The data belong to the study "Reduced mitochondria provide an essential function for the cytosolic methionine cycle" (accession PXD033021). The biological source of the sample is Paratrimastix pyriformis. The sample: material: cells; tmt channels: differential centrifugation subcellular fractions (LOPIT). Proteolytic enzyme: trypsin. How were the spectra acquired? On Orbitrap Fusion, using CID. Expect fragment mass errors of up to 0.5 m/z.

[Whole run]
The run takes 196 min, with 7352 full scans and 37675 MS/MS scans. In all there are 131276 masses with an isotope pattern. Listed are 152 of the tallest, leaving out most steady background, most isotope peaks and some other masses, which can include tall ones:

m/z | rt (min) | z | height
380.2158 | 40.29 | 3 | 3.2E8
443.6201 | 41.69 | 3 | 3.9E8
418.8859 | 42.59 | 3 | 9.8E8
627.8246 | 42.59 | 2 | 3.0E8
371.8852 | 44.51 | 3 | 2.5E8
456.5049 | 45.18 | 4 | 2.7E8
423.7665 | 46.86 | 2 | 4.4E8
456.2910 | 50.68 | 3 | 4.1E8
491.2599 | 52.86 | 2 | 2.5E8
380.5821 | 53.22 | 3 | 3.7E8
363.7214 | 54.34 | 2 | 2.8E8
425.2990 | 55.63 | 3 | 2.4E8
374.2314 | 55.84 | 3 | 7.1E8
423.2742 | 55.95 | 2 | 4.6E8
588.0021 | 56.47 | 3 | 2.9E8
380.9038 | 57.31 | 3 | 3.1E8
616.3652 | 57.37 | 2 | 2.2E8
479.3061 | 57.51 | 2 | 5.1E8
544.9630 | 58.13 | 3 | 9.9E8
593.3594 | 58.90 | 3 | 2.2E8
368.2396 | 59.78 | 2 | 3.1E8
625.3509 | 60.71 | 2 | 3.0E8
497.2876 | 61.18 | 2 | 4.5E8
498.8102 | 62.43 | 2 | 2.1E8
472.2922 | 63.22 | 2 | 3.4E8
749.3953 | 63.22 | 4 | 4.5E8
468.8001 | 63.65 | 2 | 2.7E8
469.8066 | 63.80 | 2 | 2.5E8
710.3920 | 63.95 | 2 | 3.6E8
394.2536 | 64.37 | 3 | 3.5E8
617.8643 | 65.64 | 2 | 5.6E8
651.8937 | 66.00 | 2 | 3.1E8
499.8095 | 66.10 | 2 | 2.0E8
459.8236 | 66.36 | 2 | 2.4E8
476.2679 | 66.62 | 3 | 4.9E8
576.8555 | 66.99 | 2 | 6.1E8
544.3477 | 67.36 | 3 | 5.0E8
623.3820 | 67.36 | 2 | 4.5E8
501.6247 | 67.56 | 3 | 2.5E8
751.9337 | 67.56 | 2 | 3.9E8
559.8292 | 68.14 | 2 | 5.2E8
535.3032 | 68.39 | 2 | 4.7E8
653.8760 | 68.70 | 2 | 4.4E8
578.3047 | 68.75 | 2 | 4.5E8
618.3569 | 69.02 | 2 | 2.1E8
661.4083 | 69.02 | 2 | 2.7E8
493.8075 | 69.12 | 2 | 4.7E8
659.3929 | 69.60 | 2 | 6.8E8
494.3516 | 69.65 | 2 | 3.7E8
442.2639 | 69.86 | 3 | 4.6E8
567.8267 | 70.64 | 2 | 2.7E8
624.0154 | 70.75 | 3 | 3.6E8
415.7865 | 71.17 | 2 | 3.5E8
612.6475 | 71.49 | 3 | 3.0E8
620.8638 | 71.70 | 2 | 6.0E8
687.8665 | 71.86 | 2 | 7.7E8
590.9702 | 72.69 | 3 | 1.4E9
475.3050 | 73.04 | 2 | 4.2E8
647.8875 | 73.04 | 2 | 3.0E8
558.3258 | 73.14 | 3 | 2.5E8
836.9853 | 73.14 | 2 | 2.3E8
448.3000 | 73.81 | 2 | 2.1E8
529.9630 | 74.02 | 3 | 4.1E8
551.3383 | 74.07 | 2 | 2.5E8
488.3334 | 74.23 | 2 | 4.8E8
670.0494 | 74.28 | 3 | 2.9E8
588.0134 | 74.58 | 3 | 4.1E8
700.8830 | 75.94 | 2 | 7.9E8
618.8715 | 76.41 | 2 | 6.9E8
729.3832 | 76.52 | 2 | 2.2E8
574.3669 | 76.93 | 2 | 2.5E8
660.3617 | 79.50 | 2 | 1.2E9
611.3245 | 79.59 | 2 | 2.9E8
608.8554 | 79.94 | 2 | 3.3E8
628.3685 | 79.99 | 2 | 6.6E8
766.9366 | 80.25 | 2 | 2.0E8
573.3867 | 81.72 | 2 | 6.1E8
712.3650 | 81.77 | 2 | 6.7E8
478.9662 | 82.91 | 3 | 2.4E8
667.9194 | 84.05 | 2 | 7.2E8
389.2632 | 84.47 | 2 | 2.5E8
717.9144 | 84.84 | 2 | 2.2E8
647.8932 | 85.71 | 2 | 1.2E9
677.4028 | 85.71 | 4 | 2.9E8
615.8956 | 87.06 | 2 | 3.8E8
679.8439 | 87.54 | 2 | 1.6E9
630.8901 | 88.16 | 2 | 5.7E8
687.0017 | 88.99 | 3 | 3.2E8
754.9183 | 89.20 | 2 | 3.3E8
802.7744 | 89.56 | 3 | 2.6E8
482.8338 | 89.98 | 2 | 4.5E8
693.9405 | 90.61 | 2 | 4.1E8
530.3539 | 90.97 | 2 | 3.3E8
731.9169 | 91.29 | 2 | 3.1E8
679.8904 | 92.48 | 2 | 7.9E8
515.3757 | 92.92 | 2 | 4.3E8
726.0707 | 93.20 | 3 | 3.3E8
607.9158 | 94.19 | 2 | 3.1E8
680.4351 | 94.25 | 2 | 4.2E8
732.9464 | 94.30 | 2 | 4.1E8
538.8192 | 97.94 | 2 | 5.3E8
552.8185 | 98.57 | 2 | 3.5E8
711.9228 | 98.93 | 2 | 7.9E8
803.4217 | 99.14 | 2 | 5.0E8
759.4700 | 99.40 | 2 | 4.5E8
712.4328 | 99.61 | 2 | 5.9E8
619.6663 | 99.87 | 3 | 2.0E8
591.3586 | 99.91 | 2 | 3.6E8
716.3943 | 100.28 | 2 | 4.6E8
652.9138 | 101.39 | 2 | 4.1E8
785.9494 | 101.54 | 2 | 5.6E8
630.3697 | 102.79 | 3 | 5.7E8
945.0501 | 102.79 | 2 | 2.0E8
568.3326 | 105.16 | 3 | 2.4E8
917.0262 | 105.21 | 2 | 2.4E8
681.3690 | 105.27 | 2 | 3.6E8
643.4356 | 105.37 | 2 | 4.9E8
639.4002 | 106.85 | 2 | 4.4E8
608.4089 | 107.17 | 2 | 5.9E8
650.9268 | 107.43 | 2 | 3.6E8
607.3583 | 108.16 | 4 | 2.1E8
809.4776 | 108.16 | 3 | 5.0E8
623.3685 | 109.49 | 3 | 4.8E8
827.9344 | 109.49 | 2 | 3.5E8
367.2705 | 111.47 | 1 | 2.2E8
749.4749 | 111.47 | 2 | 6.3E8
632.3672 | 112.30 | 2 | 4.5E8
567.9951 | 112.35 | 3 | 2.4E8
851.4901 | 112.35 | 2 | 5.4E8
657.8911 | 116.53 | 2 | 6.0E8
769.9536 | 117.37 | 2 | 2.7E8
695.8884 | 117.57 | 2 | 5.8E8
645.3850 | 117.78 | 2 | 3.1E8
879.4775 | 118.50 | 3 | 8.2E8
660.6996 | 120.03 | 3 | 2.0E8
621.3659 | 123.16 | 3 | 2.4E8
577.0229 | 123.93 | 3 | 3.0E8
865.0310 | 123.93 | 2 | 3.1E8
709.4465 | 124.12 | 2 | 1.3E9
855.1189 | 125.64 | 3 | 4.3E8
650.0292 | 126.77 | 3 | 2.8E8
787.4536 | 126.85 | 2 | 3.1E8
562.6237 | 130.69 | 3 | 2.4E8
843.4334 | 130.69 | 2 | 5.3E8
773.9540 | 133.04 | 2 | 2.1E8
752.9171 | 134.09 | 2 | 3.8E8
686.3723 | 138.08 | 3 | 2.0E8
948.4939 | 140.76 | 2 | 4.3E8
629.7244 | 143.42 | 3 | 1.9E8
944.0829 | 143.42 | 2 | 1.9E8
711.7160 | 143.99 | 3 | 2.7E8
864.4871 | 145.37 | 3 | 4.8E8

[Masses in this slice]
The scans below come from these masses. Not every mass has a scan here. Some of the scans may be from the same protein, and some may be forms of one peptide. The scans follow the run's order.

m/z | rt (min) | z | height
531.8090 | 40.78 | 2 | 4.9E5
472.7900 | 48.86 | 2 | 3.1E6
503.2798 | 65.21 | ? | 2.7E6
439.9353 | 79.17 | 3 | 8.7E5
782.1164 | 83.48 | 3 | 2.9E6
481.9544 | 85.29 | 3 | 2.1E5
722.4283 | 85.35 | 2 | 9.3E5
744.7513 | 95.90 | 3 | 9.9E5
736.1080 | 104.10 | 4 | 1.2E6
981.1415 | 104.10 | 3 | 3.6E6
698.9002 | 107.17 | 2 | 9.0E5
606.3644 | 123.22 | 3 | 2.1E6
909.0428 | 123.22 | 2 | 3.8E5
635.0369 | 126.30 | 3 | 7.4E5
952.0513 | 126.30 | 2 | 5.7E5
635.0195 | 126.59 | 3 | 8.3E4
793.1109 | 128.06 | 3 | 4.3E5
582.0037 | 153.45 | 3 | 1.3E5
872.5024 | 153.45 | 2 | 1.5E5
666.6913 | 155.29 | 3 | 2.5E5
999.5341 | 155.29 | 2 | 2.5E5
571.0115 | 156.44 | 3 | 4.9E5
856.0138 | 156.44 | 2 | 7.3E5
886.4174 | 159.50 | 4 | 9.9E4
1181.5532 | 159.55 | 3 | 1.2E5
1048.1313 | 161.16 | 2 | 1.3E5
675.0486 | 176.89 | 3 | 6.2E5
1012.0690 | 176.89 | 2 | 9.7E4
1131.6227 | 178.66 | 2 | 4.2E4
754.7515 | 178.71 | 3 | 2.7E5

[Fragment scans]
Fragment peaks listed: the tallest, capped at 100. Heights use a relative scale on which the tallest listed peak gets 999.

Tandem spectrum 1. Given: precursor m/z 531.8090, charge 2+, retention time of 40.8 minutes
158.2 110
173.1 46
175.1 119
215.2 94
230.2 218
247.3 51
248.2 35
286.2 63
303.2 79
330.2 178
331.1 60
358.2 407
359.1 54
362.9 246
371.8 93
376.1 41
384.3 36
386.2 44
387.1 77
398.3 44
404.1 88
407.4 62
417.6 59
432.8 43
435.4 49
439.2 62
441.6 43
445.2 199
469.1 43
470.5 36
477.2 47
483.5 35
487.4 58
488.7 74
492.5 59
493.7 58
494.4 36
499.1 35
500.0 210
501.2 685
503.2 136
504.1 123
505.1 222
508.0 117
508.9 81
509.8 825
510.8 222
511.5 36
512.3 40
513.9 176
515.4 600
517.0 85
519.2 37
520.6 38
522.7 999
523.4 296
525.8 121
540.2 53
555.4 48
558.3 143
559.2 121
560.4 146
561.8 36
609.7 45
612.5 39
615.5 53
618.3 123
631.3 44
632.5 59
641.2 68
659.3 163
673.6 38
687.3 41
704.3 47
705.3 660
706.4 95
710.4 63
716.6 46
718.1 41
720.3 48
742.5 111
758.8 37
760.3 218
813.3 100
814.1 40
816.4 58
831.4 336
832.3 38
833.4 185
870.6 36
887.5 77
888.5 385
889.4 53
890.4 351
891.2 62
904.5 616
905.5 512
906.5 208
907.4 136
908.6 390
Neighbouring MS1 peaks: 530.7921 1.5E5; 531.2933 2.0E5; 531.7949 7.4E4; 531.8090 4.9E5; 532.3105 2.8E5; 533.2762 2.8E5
Peaks accounted for: y1 = 175.1, y3 = 303.2, a1 = 330.2, b1 = 358.2, b1 isotope = 359.1, y4-H2O = 386.2, y4 = 404.1, b2 = 445.2, y5 = 505.1, precursor-H2O 2+ = 522.7, b3-H2O = 540.2, b3 = 558.3, y6 = 618.3, a4 = 631.3, b4-H2O = 641.2, b4 = 659.3, y7-H2O = 687.3, y7 = 705.3, y7 isotope = 706.4, b5 = 760.3, b6 = 831.4, b6 isotope = 832.3, b7 = 888.5, b7 isotope = 889.4
Sequences that fit:
#1 [+229.1629]-QSLTTAGR: near certain, 99%

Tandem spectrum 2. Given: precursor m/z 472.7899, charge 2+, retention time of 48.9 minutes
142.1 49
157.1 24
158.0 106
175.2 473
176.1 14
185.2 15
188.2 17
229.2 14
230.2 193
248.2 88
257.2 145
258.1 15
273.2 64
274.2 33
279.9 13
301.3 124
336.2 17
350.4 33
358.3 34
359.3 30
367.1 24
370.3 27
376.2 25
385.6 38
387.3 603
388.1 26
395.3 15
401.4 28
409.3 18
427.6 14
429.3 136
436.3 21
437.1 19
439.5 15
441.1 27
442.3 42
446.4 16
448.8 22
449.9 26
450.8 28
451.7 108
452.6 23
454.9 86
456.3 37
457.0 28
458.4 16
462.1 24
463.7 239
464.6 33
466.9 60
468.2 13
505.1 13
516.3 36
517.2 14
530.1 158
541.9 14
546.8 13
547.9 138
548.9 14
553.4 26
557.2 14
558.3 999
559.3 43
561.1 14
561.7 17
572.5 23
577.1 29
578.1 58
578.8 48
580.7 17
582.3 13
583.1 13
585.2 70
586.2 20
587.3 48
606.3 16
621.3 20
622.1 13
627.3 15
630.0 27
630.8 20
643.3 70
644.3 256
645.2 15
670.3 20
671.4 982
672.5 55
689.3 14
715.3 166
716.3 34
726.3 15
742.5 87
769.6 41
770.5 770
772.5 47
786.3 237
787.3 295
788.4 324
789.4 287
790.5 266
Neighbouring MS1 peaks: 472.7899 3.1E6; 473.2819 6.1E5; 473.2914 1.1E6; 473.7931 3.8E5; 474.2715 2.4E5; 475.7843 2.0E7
Peaks accounted for: y1-H2O = 157.1, y1-NH3 = 158.0, y1 = 175.2, y2-NH3 = 257.2, a1 = 273.2, b1 = 301.3, b2 = 358.3, y3-NH3 = 370.3, y3 = 387.3, y3 isotope = 388.1, a3 = 401.4, b3 = 429.3, precursor-H2O 2+ = 463.7, y4 = 516.3, y4 isotope = 517.2, b4 = 558.3, b4 isotope = 559.3, y5 = 587.3, y6 = 644.3, y6 isotope = 645.2, b5 = 671.4, b5 isotope = 672.5, a6 = 742.5, b6 = 770.5
Sequences that fit:
#1 [+229.1629]-AGAEIVR: near certain, 99%

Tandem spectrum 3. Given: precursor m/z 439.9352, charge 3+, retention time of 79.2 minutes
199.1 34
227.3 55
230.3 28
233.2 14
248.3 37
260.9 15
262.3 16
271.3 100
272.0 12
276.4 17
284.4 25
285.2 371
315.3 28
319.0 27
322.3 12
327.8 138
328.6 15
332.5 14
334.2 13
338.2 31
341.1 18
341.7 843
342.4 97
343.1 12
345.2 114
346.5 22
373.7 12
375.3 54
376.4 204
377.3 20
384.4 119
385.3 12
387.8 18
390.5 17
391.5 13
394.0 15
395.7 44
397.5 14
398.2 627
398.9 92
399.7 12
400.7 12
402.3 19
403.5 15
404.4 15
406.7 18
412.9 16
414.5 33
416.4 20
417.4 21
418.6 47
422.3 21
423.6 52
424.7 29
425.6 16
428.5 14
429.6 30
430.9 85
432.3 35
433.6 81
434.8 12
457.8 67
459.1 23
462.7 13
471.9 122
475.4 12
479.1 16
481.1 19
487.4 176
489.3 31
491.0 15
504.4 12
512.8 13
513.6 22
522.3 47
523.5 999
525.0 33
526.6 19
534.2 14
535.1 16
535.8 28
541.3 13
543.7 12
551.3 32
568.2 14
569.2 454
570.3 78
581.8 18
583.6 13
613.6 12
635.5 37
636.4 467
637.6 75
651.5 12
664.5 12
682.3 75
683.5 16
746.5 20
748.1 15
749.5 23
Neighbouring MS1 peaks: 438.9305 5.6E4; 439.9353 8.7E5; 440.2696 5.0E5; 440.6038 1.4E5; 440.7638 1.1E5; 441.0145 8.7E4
Peaks accounted for: b3 2+ = 285.2, b4 2+ = 341.7, b1 = 345.2, y4 2+ = 375.3, y1 = 376.4, y1 isotope = 377.3, b5 2+ = 398.2, b2 = 432.3, b6 2+ = 471.9, y6 2+ = 487.4, y2 = 523.5, b3-H2O = 551.3, b3 = 569.2, b3 isotope = 570.3, y3 = 636.4, y3 isotope = 637.6, b4 = 682.3, y4 = 749.5
Sequences that fit:
#1 [+229.1629]-DSHLLFK[+229.1629]: near certain, 99%

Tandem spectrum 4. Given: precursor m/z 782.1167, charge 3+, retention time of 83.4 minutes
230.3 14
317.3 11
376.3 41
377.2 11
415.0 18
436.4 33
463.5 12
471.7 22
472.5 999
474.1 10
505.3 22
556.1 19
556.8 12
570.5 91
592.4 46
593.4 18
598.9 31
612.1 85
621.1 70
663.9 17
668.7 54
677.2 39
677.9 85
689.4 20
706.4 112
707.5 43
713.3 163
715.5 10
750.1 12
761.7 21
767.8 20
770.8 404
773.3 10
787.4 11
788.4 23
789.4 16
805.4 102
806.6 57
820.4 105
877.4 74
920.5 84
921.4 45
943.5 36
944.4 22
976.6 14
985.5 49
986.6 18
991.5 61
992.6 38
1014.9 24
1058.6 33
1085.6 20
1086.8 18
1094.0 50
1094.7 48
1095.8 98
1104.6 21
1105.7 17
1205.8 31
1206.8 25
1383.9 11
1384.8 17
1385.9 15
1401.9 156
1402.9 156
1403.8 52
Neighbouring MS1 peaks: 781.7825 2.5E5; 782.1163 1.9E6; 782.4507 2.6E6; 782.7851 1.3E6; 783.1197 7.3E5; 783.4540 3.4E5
Peaks accounted for: y1 = 376.3, y1 isotope = 377.2, b5 2+ = 472.5, y2 = 505.3, b7 2+ = 570.5, y3 = 592.4, y3 isotope = 593.4, b8-H2O 2+ = 612.1, b8 2+ = 621.1, y4-NH3 = 689.4, y4 = 706.4, y4 isotope = 707.5, b10 2+ = 713.3, b11 2+ = 770.8, y5-NH3 = 788.4, y5 = 805.4, y5 isotope = 806.6, b12 2+ = 820.4, y6 = 920.5, y6 isotope = 921.4, b5 = 943.5, b5 isotope = 944.4, y7 = 991.5, y7 isotope = 992.6, y8 = 1104.6, y8 isotope = 1105.7, y9 = 1205.8, y9 isotope = 1206.8, y11 = 1401.9, y11 isotope = 1402.9
Sequences that fit:
#1 [+229.1629]-SGPK[+229.1629]DPVTIADVNSEK[+229.1629]: near certain, 99%

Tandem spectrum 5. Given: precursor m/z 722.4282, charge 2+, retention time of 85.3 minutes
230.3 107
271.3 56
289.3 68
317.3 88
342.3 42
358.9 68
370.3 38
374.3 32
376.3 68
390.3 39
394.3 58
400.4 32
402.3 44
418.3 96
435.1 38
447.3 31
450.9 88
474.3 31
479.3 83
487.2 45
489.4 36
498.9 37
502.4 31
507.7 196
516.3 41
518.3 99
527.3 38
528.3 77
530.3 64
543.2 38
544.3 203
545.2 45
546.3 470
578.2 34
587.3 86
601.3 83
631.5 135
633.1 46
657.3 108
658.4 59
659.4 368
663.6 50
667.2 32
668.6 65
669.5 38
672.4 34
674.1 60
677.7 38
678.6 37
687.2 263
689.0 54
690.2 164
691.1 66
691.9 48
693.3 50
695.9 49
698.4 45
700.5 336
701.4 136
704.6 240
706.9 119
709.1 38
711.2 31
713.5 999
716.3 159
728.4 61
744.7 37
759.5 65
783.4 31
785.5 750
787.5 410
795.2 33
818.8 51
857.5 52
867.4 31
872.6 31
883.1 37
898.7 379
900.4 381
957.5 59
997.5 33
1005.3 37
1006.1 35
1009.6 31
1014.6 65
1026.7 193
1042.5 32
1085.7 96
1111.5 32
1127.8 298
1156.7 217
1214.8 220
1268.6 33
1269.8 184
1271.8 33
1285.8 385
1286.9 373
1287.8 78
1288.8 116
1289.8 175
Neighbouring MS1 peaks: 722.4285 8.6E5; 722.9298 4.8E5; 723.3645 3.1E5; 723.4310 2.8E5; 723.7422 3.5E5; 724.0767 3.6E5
Peaks accounted for: a1 = 289.3, b1 = 317.3, a2 = 390.3, b2-H2O = 400.4, b2 = 418.3, y5 = 487.2, a3 = 518.3, y6-NH3 = 527.3, b3-H2O = 528.3, y6 = 544.3, y6 isotope = 545.2, b3 = 546.3, a4 = 631.5, y7 = 657.3, y7 isotope = 658.4, b4 = 659.4, b5-H2O = 698.4, precursor-H2O 2+ = 713.5, b5 = 716.3, y8 = 728.4, y9 = 785.5, b6 = 787.5, y10 = 898.7, b7 = 900.4, b8 = 957.5, b9-NH3 = 997.5, y11-NH3 = 1009.6, b9 = 1014.6, y11 = 1026.7, b10 = 1085.7, y12 = 1127.8, b11 = 1156.7, b12 = 1269.8
Sequences that fit:
#1 [+229.1629]-STQIGALGGAALR: near certain, 99%

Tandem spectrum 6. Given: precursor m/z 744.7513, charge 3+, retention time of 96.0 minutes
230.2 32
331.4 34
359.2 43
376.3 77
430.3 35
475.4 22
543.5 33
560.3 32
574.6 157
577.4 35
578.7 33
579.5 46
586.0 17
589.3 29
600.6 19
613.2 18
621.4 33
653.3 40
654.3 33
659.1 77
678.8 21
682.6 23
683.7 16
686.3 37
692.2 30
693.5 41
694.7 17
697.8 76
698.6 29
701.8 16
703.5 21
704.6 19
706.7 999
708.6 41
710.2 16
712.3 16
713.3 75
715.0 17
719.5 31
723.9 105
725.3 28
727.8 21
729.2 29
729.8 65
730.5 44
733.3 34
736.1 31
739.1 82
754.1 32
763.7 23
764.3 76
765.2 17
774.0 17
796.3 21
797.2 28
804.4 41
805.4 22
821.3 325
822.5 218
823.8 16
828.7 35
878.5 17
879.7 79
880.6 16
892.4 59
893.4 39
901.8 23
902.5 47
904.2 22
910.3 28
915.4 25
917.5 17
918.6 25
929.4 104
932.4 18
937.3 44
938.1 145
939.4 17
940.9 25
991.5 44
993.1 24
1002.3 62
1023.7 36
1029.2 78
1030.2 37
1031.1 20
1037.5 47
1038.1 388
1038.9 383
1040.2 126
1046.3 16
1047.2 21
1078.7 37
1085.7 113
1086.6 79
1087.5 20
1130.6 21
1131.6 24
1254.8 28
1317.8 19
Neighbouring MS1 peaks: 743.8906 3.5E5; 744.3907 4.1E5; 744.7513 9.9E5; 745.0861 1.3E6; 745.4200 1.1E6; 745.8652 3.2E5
Peaks accounted for: y1 = 376.3, b2 = 430.3, y2 = 475.4, y8 2+ = 543.5, b8 2+ = 574.6, b3 = 577.4, y3 = 589.3, y9 2+ = 621.4, y4 = 703.5, y11 2+ = 706.7, precursor-H2O 3+ = 739.1, y5 = 804.4, y5 isotope = 805.4, b5 = 821.3, b6 = 892.4, b6 isotope = 893.4, b15 2+ = 929.4, b7 = 991.5, y8 = 1085.7, y8 isotope = 1086.6
Sequences that fit:
#1 [+229.1629]-EAFEDAVRPALTNNVK[+229.1629]: near certain, 99%

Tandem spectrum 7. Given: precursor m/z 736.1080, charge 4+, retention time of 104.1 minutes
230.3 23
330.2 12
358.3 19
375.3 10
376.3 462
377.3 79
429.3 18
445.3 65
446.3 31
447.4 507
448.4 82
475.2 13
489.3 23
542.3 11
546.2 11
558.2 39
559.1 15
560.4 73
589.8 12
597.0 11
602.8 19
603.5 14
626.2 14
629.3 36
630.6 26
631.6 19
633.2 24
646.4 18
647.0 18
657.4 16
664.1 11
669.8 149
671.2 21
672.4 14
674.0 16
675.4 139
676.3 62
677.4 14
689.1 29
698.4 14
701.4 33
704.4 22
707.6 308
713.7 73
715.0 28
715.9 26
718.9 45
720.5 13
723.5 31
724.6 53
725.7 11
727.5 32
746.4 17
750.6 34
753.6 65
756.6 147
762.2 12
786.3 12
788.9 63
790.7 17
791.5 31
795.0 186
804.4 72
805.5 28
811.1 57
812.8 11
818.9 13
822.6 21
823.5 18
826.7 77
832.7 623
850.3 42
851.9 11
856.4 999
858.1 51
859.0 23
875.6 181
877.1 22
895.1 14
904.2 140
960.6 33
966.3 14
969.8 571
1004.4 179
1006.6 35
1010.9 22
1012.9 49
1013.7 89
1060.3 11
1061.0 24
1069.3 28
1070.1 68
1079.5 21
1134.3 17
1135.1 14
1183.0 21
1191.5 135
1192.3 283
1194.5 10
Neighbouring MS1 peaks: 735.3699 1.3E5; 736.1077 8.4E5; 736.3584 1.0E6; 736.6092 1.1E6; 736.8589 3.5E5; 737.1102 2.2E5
Peaks accounted for: y1 = 376.3, y1 isotope = 377.3, y2 = 447.4, y2 isotope = 448.4, y3 = 560.4, y4 = 675.4, y4 isotope = 676.3, y11 2+ = 718.9, b3-NH3 = 756.6, y5 = 804.4, y5 isotope = 805.5, b11 2+ = 875.6, b12 2+ = 904.2, b13 2+ = 969.8, y7 = 1004.4, b14 2+ = 1012.9, b17 2+ = 1191.5
Sequences that fit:
#1 [+229.1629]-K[+229.1629]ADDEDEDEDEGMSLEDLAK[+229.1629]: near certain, 99%

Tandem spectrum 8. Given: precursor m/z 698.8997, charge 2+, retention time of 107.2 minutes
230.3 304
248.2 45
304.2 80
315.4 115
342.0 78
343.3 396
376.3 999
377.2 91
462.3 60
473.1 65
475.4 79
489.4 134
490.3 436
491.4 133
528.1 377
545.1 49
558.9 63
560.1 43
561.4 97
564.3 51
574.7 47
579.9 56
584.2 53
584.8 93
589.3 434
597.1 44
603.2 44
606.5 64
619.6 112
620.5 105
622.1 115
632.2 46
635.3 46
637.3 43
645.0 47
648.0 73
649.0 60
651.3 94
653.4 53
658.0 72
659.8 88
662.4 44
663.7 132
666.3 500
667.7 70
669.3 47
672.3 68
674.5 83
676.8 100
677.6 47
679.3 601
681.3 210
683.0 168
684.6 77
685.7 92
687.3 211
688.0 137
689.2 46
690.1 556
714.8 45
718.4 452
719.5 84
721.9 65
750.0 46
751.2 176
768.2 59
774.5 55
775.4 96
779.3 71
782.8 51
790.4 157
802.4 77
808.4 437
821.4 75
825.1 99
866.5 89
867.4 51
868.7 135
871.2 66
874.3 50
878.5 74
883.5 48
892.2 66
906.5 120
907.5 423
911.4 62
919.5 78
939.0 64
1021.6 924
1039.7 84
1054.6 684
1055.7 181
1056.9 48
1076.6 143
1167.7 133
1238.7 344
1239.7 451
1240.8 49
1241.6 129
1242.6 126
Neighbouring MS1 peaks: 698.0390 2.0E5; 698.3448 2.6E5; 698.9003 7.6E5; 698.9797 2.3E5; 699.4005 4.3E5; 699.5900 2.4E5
Peaks accounted for: a1 = 315.4, b1 = 343.3, y1 = 376.3, y1 isotope = 377.2, a2 = 462.3, b2 = 490.3, y7 2+ = 528.1, a3 = 561.4, b3 = 589.3, y4-NH3 = 662.4, y4 = 679.3, precursor-H2O 2+ = 690.1, b4 = 718.4, b4 isotope = 719.5, b5 = 775.4, y5-H2O = 790.4, y5 = 808.4, a6 = 878.5, b6 = 906.5, y6 = 907.5, b7 = 1021.6, y7 = 1054.6, y7 isotope = 1055.7
Sequences that fit:
#1 [+229.1629]-LFVEGMDK[+229.1629]: near certain, 99%

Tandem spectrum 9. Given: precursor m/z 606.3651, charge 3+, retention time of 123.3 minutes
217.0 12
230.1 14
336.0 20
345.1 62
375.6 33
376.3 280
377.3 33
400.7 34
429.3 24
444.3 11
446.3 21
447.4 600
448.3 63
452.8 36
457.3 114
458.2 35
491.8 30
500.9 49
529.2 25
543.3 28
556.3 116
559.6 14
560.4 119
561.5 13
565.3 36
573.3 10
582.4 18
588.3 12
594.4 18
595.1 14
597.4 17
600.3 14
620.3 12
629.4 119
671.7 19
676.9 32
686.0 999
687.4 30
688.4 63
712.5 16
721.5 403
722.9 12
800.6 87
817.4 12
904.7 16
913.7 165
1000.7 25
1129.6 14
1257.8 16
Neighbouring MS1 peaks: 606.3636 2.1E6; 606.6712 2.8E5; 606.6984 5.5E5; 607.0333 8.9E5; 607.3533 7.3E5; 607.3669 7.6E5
Peaks accounted for: y1 = 376.3, y1 isotope = 377.3, b6 2+ = 400.7, y2-H2O = 429.3, y2 = 447.4, y6 2+ = 452.8, b7 2+ = 457.3, b8-H2O 2+ = 491.8, b3 = 543.3, b9-H2O 2+ = 556.3, y3 = 560.4, y3 isotope = 561.5, b9 2+ = 565.3, b11-H2O 2+ = 676.9, b11 2+ = 686.0, b5 = 687.4, y4 = 688.4, b12 2+ = 721.5, b6 = 800.6, b7 = 913.7, b8 = 1000.7, b9 = 1129.6
Sequences that fit:
#1 [+229.1629]-EALSGLISEQLAK[+229.1629]: near certain, 99%

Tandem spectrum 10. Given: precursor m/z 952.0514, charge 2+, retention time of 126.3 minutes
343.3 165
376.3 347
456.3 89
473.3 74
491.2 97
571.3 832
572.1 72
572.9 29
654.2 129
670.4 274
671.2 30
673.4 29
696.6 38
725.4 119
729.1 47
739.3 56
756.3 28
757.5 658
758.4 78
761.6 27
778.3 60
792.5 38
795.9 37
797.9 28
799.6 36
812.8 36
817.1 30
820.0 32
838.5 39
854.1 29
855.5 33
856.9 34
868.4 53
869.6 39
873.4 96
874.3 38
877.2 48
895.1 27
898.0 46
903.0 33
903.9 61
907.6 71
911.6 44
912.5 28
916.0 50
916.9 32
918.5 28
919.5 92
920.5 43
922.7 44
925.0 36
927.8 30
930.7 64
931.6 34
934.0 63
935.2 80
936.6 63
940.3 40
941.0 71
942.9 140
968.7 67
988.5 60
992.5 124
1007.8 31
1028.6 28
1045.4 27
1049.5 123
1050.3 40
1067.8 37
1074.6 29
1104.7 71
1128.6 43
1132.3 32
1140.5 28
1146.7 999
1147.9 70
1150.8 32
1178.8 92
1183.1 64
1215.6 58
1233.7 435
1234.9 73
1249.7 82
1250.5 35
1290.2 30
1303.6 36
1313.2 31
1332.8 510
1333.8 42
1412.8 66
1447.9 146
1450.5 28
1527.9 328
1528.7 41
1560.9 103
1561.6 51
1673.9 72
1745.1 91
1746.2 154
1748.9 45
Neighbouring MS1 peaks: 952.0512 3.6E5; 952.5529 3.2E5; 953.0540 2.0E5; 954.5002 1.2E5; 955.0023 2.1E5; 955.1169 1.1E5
Peaks accounted for: b1 = 343.3, y1 = 376.3, b2 = 456.3, y2-H2O = 473.3, y2 = 491.2, b3 = 571.3, y3 = 654.2, b4 = 670.4, b4 isotope = 671.2, y4 = 725.4, b5-H2O = 739.3, b5 = 757.5, b5 isotope = 758.4, y5 = 838.5, b7 = 911.6, b7 isotope = 912.5, y6-NH3 = 918.5, precursor-H2O 2+ = 942.9, b8 = 968.7, y7 = 992.5, y8 = 1049.5, y8 isotope = 1050.3, y9-H2O = 1128.6, y9 = 1146.7, b10 = 1178.8, y10-H2O = 1215.6, y10 = 1233.7, y10 isotope = 1234.9, b11 = 1249.7, y11 = 1332.8, y11 isotope = 1333.8, b12 = 1412.8, y12 = 1447.9, b13 = 1527.9, b13 isotope = 1528.7, y13 = 1560.9
Sequences that fit:
#1 [+229.1629]-LLDVSPGGPLAYDK[+229.1629]: near certain, 99%

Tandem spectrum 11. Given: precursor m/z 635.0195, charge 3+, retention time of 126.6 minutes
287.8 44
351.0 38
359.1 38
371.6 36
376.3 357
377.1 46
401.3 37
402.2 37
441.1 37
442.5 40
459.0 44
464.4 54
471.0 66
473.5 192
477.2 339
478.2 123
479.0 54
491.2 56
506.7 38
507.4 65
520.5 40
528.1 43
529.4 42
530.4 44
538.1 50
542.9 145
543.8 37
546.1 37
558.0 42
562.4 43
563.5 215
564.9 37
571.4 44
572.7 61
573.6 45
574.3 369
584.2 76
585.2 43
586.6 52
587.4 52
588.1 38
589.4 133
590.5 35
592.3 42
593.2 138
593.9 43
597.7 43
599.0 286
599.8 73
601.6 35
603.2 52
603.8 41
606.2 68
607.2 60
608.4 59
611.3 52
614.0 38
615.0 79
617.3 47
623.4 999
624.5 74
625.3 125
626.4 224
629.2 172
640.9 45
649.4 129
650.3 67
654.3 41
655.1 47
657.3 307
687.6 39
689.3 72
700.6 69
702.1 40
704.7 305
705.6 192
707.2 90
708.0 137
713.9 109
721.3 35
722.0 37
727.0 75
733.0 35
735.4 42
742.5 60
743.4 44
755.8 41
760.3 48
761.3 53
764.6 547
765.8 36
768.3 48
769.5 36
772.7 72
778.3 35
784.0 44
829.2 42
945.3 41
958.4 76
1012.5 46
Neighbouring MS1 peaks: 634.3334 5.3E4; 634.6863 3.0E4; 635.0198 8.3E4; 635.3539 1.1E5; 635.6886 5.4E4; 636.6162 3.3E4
Peaks accounted for: y1 = 376.3, y1 isotope = 377.1, y2 = 477.2, y2 isotope = 478.2, b9 2+ = 563.5, b4 = 584.2, b10 2+ = 599.0, y9 2+ = 625.3, precursor-H2O 3+ = 629.2, b11 2+ = 649.4, b12-H2O 2+ = 704.7, y4 = 707.2, b12 2+ = 713.9, b13 2+ = 764.6, b6 = 768.3, b8 = 1012.5
Sequences that fit:
#1 [+229.1629]-DPAAALDELATETK[+229.1629]: near certain, 99%

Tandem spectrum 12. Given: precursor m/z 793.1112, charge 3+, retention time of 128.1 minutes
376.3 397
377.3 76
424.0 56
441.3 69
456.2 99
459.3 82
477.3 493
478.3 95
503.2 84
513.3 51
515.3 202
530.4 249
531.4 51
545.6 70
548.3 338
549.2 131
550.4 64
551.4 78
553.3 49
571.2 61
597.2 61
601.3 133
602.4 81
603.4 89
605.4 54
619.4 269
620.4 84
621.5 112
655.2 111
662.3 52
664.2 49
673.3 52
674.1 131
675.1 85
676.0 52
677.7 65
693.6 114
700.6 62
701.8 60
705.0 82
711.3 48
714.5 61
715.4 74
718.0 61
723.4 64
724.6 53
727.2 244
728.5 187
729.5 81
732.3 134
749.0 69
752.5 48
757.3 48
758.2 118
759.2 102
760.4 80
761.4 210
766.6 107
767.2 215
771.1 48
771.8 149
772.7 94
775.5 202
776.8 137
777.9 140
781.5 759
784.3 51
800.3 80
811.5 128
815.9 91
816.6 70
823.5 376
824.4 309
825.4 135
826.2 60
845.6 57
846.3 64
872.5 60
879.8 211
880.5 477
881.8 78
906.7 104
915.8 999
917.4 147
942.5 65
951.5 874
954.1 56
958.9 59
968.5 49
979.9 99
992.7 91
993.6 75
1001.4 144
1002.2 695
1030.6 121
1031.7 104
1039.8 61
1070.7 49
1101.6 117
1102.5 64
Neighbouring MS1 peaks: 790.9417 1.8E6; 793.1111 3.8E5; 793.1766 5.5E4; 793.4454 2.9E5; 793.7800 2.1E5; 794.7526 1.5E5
Peaks accounted for: y1 = 376.3, y1 isotope = 377.3, y2-H2O or b8 2+ = 459.3, y2 = 477.3, y2 isotope = 478.3, b3 = 503.2, y3 = 548.3, y3 isotope = 549.2, y4 = 619.4, y4 isotope = 620.4, b12-H2O 2+ = 621.5, y5-H2O = 714.5, y5-NH3 = 715.4, a6 = 761.4, y14 2+ = 766.6, b16 2+ = 823.5, y6 = 845.6, b18 2+ = 915.8, b8 = 917.4, b20-H2O 2+ = 992.7, b9 = 1030.6, y8 = 1031.7, b10 = 1101.6, b10 isotope = 1102.5
Sequences that fit:
#1 [+229.1629]-MAATANGAIASASGEILAATK[+229.1629]: near certain, 99%

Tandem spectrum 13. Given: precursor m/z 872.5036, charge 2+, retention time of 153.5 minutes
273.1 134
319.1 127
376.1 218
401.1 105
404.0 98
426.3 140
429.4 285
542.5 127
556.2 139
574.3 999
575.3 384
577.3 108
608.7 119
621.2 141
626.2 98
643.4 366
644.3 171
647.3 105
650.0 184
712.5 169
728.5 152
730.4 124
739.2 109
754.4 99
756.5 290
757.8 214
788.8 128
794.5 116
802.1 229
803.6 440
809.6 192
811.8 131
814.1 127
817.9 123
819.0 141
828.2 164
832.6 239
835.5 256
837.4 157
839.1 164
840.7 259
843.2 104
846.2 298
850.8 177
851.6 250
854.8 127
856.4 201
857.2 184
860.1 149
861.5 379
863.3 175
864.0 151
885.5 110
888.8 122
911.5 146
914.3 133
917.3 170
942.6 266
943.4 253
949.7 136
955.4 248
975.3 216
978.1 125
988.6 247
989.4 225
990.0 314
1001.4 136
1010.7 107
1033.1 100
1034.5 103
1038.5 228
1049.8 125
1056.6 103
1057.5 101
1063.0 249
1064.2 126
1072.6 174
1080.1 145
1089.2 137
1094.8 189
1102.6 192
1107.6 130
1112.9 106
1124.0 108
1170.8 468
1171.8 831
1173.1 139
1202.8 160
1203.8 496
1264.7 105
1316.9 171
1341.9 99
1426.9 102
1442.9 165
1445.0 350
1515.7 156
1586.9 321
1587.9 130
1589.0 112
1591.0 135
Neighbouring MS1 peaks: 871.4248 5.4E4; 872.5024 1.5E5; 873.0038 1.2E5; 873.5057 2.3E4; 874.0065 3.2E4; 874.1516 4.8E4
Peaks accounted for: y4 = 404.0, b2 = 429.4, b3 = 542.5, y6 = 574.3, y6 isotope = 575.3, b4 = 643.4, b4 isotope = 644.3, a5 = 728.5, b5 = 756.5, b6 = 942.6, y9 = 988.6, b7-NH3 = 1038.5, b8 = 1170.8, y11 = 1202.8
Sequences that fit:
#1 [+229.1629]-AQLTLWLDAVTGAR: near certain, 99%

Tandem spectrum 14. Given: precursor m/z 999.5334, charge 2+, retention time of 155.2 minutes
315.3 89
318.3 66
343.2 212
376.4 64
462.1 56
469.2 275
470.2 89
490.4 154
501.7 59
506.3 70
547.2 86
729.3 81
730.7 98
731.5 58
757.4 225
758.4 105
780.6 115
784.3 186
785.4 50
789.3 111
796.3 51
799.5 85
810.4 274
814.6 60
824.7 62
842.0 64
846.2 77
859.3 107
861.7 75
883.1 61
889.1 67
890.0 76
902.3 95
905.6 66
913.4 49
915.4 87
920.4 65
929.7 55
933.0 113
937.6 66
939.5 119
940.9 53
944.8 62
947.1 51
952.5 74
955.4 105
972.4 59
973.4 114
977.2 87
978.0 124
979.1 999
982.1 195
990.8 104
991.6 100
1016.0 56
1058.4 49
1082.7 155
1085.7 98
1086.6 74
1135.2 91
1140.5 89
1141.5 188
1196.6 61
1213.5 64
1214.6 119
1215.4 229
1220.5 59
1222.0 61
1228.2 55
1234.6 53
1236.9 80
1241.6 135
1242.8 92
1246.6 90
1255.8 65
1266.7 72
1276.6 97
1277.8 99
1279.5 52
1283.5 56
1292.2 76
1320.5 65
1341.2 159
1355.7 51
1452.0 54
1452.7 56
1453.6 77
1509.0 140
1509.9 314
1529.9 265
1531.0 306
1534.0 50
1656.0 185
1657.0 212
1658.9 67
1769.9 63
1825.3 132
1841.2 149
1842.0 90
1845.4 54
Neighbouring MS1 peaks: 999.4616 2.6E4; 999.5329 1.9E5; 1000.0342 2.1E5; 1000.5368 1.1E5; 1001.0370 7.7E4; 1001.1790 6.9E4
Peaks accounted for: a1 = 315.3, b1 = 343.2, y3 = 469.2, y3 isotope = 470.2, b2 = 490.4, b3 = 547.2, b5 = 757.4, b5 isotope = 758.4, y6 = 784.3, y6 isotope = 785.4, y7 = 913.4, b7 = 915.4, b8 = 972.4, precursor-H2O 2+ = 990.8, b9 = 1085.7, b9 isotope = 1086.6, y10 = 1140.5, b10-H2O = 1196.6, b10 = 1214.6, y11 = 1241.6, y11 isotope = 1242.8, y14 = 1509.0, b13 = 1529.9, b13 isotope = 1531.0, y15 = 1656.0, y15 isotope = 1657.0
Sequences that fit:
#1 [+229.1629]-LFGPLTGGLESIDMYR: near certain, 98%

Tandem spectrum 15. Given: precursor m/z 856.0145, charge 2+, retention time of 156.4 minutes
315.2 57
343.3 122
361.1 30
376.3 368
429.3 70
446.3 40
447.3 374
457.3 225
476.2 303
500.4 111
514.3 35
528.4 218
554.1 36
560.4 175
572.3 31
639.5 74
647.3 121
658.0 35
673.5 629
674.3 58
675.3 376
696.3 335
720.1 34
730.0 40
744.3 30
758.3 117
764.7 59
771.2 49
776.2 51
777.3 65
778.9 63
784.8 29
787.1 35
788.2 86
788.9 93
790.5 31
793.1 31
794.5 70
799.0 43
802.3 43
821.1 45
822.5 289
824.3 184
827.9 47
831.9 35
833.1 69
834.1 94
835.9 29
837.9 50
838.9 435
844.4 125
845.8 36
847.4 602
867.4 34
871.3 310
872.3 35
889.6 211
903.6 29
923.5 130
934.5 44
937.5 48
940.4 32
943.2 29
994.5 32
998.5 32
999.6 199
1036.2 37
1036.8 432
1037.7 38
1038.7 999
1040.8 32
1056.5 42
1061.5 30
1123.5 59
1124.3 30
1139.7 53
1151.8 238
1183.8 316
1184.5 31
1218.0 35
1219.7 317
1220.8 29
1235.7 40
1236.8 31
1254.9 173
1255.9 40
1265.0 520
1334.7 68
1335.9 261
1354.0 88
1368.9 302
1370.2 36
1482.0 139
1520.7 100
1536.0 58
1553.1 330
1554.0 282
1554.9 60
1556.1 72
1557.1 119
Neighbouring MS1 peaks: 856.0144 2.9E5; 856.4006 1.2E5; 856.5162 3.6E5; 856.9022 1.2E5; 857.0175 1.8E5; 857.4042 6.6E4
Peaks accounted for: a1 = 315.2, b1 = 343.3, y1 = 376.3, y2 = 447.3, b2 = 457.3, a3 = 500.4, b3 = 528.4, y3 = 560.4, a4 = 647.3, y4 = 673.5, y4 isotope = 674.3, b4 = 675.3, a5 = 794.5, b5 = 822.5, precursor-H2O 2+ = 847.4, y6 = 889.6, b6 = 923.5, y7 = 1036.8, y7 isotope = 1037.7, b7 = 1038.7, b8 = 1151.8, y8 = 1183.8, y9 = 1254.9, y9 isotope = 1255.9, b9 = 1265.0, b10 = 1335.9, y10 = 1368.9
Sequences that fit:
#1 [+229.1629]-LNAFFTDLIAK[+229.1629]: near certain, 99%

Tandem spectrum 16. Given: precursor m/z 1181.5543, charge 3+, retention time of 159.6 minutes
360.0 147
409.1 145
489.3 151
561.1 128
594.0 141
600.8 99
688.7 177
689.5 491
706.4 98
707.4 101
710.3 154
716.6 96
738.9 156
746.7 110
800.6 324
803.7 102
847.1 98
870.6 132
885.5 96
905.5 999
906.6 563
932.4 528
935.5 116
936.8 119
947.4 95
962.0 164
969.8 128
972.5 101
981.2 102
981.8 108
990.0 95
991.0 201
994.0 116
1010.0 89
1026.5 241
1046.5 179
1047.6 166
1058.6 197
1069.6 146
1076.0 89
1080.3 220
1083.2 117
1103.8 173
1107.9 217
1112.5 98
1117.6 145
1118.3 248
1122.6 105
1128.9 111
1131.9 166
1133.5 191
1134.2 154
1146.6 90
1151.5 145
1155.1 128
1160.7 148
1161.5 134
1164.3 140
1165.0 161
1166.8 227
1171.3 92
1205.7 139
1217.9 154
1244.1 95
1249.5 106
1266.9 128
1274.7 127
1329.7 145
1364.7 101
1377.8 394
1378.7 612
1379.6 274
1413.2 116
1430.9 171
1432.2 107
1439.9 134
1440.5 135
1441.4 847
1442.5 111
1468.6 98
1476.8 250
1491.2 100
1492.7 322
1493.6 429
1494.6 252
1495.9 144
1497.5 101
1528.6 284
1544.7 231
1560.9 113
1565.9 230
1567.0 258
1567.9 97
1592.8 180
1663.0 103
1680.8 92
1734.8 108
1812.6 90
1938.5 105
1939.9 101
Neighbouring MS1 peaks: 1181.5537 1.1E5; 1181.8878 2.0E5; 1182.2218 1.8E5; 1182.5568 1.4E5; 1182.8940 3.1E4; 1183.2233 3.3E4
Peaks accounted for: b3 = 489.3, y6 = 689.5, b6 = 800.6, y14 2+ = 803.7, y8 or y16 2+ = 932.4, b16 2+ = 969.8, y9 = 1046.5, b8 = 1058.6, y10 = 1117.6, b9 = 1205.7, b21 2+ = 1249.5, y12 = 1377.8, b12-H2O = 1476.8, y13 = 1492.7, b13 = 1565.9, b13 isotope = 1567.0, b14-NH3 = 1663.0, y15 = 1734.8
Sequences that fit:
#1 [+229.1629]-GTTPTLEEFMSAANEELDPYANDQSELGQR: near certain, 99%

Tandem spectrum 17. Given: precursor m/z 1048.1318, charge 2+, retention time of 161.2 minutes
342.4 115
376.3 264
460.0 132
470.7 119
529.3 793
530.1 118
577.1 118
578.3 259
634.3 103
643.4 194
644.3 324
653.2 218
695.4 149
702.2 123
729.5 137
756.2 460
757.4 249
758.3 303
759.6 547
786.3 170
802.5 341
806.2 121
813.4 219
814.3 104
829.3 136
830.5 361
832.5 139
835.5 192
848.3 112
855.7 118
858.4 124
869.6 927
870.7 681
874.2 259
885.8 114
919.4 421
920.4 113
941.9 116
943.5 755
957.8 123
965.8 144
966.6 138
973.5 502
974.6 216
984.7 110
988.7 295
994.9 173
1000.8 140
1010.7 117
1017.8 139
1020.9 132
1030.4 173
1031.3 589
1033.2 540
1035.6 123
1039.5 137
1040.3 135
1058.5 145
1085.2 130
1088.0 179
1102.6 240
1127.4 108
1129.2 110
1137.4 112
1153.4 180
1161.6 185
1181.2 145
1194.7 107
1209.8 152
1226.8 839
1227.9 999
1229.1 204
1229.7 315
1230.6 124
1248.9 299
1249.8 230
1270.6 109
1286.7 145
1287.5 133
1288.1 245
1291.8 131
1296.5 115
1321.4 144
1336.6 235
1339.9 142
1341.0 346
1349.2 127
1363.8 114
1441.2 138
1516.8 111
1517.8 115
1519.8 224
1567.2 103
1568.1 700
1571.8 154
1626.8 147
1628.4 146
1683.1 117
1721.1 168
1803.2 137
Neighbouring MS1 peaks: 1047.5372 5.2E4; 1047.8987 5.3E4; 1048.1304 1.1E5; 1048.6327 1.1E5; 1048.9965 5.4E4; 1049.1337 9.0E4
Peaks accounted for: y1 = 376.3, b3 = 529.3, b3 isotope = 530.1, b4 = 643.4, b6 = 869.6, y9-NH3 = 1209.8, y9 = 1226.8, y10 = 1339.9
Sequences that fit:
#1 [+229.1629]-ALDNLLPLNQILGDK[+229.1629]: toss-up, 45%
#2 something else: toss-up, 55%

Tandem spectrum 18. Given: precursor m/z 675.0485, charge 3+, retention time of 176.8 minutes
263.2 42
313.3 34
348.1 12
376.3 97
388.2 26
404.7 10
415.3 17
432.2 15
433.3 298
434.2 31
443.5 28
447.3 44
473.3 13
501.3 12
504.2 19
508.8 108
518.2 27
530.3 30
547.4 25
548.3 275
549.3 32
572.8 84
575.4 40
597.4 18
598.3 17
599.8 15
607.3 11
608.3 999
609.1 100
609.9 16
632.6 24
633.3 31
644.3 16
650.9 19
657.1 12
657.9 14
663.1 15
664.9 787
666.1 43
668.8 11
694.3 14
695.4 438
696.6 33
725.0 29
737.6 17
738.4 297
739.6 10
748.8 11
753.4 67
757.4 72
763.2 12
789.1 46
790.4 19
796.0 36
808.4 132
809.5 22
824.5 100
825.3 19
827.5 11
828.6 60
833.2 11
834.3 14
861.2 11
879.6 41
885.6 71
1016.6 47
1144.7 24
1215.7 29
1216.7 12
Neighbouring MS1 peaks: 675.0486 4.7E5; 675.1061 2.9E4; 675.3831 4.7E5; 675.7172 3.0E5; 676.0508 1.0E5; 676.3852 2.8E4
Peaks accounted for: y1 = 376.3, a2 = 388.2, y2 = 433.3, y2 isotope = 434.2, b7 2+ = 443.5, b8 2+ = 508.8, y3-H2O = 530.3, y3 = 548.3, y3 isotope = 549.3, b9 2+ = 572.8, b10 2+ = 608.3, b11 2+ = 664.9, y4 = 695.4, b5 = 757.4, y5 = 808.4, y5 isotope = 809.5, b14 2+ = 824.5, b6 = 828.6, y6 = 879.6, b7 = 885.6, b8 = 1016.6, b9 = 1144.7, b10 = 1215.7, b10 isotope = 1216.7
Sequences that fit:
#1 [+229.1629]-VSDLIAGMQAIFDGK[+229.1629]: near certain, 99%

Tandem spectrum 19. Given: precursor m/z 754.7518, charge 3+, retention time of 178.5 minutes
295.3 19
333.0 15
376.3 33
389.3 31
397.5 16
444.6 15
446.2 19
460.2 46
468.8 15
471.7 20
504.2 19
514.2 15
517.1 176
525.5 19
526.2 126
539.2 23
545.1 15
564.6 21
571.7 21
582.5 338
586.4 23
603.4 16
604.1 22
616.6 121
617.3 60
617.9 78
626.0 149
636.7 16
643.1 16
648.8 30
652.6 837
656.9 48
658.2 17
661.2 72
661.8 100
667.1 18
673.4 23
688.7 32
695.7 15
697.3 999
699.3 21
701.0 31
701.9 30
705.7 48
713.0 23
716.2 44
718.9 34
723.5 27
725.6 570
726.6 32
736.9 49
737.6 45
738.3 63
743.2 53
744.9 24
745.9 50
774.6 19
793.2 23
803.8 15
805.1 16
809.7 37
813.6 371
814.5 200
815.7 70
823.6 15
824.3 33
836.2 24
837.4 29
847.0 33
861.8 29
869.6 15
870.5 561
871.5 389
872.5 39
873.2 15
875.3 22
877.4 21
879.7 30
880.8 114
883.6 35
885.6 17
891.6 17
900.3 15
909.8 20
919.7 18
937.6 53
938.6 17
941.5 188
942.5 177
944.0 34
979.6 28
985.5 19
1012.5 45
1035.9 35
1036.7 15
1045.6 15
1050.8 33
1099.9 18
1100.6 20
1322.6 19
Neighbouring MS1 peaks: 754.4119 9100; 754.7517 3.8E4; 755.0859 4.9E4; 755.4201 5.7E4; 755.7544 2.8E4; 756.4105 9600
Peaks accounted for: y3 = 389.3, b7 2+ = 526.2, b8 2+ = 582.5, y5 = 617.3, b9 2+ = 626.0, b10-H2O 2+ = 652.6, b10 2+ = 661.8, b11 2+ = 697.3, y6-NH3 = 699.3, b12 2+ = 725.6, y7 = 813.6, y7 isotope = 814.5, y8 = 870.5, y8 isotope = 871.5, y9 = 941.5, y10 = 1012.5
Sequences that fit:
#1 [+229.1629]-MEQFATLLSAAGPVLDTLR: near certain, 99%

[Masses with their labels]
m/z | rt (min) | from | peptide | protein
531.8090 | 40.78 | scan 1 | [+229.1629]-QSLTTAGR | DNA double-strand break repair Rad50 ATPase (A0ABQ8UKV2)
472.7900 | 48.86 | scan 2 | [+229.1629]-AGAEIVR | 3'(2'),5'-bisphosphate nucleotidase (A0ABQ8UJY9)
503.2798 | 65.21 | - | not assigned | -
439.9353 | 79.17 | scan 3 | [+229.1629]-DSHLLFK[+229.1629] | DNA double-strand break repair Rad50 ATPase (A0ABQ8UKV2)
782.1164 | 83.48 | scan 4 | [+229.1629]-SGPK[+229.1629]DPVTIADVNSEK[+229.1629] | 3'(2'),5'-bisphosphate nucleotidase (A0ABQ8UJY9)
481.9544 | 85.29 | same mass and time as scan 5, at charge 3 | [+229.1629]-STQIGALGGAALR | DNA double-strand break repair Rad50 ATPase (A0ABQ8UKV2)
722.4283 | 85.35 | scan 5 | [+229.1629]-STQIGALGGAALR | DNA double-strand break repair Rad50 ATPase (A0ABQ8UKV2)
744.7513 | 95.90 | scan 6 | [+229.1629]-EAFEDAVRPALTNNVK[+229.1629] | DNA double-strand break repair Rad50 ATPase (A0ABQ8UKV2)
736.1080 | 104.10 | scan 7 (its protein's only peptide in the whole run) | [+229.1629]-K[+229.1629]ADDEDEDEDEGMSLEDLAK[+229.1629] | Topoisomerase I C-terminal domain-containing protein (A0ABQ8UPT7) (rests on one peptide)
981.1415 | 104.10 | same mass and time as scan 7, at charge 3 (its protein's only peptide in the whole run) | [+229.1629]-K[+229.1629]ADDEDEDEDEGMSLEDLAK[+229.1629] | Topoisomerase I C-terminal domain-containing protein (A0ABQ8UPT7) (rests on one peptide)
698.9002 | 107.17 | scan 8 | [+229.1629]-LFVEGMDK[+229.1629] | DNA double-strand break repair Rad50 ATPase (A0ABQ8UKV2)
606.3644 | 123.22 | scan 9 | [+229.1629]-EALSGLISEQLAK[+229.1629] | DNA double-strand break repair Rad50 ATPase (A0ABQ8UKV2)
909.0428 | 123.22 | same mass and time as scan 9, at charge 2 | [+229.1629]-EALSGLISEQLAK[+229.1629] | DNA double-strand break repair Rad50 ATPase (A0ABQ8UKV2)
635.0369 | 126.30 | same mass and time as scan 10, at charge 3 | [+229.1629]-LLDVSPGGPLAYDK[+229.1629] | DNA double-strand break repair Rad50 ATPase (A0ABQ8UKV2)
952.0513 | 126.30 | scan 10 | [+229.1629]-LLDVSPGGPLAYDK[+229.1629] | DNA double-strand break repair Rad50 ATPase (A0ABQ8UKV2)
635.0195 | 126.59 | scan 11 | [+229.1629]-DPAAALDELATETK[+229.1629] | DNA double-strand break repair Rad50 ATPase (A0ABQ8UKV2)
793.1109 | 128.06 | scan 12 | [+229.1629]-MAATANGAIASASGEILAATK[+229.1629] | DNA double-strand break repair Rad50 ATPase (A0ABQ8UKV2)
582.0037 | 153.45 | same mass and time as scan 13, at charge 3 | [+229.1629]-AQLTLWLDAVTGAR | DNA double-strand break repair Rad50 ATPase (A0ABQ8UKV2)
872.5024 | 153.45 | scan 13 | [+229.1629]-AQLTLWLDAVTGAR | DNA double-strand break repair Rad50 ATPase (A0ABQ8UKV2)
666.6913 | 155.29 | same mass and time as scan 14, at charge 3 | [+229.1629]-LFGPLTGGLESIDMYR | DNA double-strand break repair Rad50 ATPase (A0ABQ8UKV2)
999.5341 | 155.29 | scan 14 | [+229.1629]-LFGPLTGGLESIDMYR | DNA double-strand break repair Rad50 ATPase (A0ABQ8UKV2)
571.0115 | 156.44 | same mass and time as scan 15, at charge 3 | [+229.1629]-LNAFFTDLIAK[+229.1629] | DNA double-strand break repair Rad50 ATPase (A0ABQ8UKV2)
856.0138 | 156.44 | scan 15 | [+229.1629]-LNAFFTDLIAK[+229.1629] | DNA double-strand break repair Rad50 ATPase (A0ABQ8UKV2)
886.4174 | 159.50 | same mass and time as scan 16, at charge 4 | [+229.1629]-GTTPTLEEFMSAANEELDPYANDQSELGQR | DNA double-strand break repair Rad50 ATPase (A0ABQ8UKV2)
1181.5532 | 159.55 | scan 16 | [+229.1629]-GTTPTLEEFMSAANEELDPYANDQSELGQR | DNA double-strand break repair Rad50 ATPase (A0ABQ8UKV2)
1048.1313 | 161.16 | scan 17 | [+229.1629]-ALDNLLPLNQILGDK[+229.1629] (only a guess) | DNA double-strand break repair Rad50 ATPase (A0ABQ8UKV2), if the peptide is right
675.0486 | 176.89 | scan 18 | [+229.1629]-VSDLIAGMQAIFDGK[+229.1629] | DNA double-strand break repair Rad50 ATPase (A0ABQ8UKV2)
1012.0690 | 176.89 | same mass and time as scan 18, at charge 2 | [+229.1629]-VSDLIAGMQAIFDGK[+229.1629] | DNA double-strand break repair Rad50 ATPase (A0ABQ8UKV2)
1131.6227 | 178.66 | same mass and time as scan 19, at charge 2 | [+229.1629]-MEQFATLLSAAGPVLDTLR | DNA double-strand break repair Rad50 ATPase (A0ABQ8UKV2)
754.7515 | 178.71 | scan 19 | [+229.1629]-MEQFATLLSAAGPVLDTLR | DNA double-strand break repair Rad50 ATPase (A0ABQ8UKV2)

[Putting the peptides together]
- Scans 1, 3, 5, 6, 8, 9, 10, 11, 12, 13, 14, 15, 16, 18 and 19: 15 peptides of DNA double-strand break repair Rad50 ATPase (PAPYR_5885, A0ABQ8UKV2). These scans cover residues 635-641, 1382-1411, 2240-2258, 2412-2432, 2453-2463, 2506-2518, 2540-2552, 3406-3419, 3628-3635, 4393-4407, 4859-4874, 4924-4937, 6513-6528, 6541-6548 and 6860-6873 of its 12595 residues. Scan 17 may belong here too.
- Scans 2 and 4: 2 peptides of 3'(2'),5'-bisphosphate nucleotidase (PAPYR_5503, A0ABQ8UJY9). These scans cover residues 18-24 and 39-54 of its 309 residues.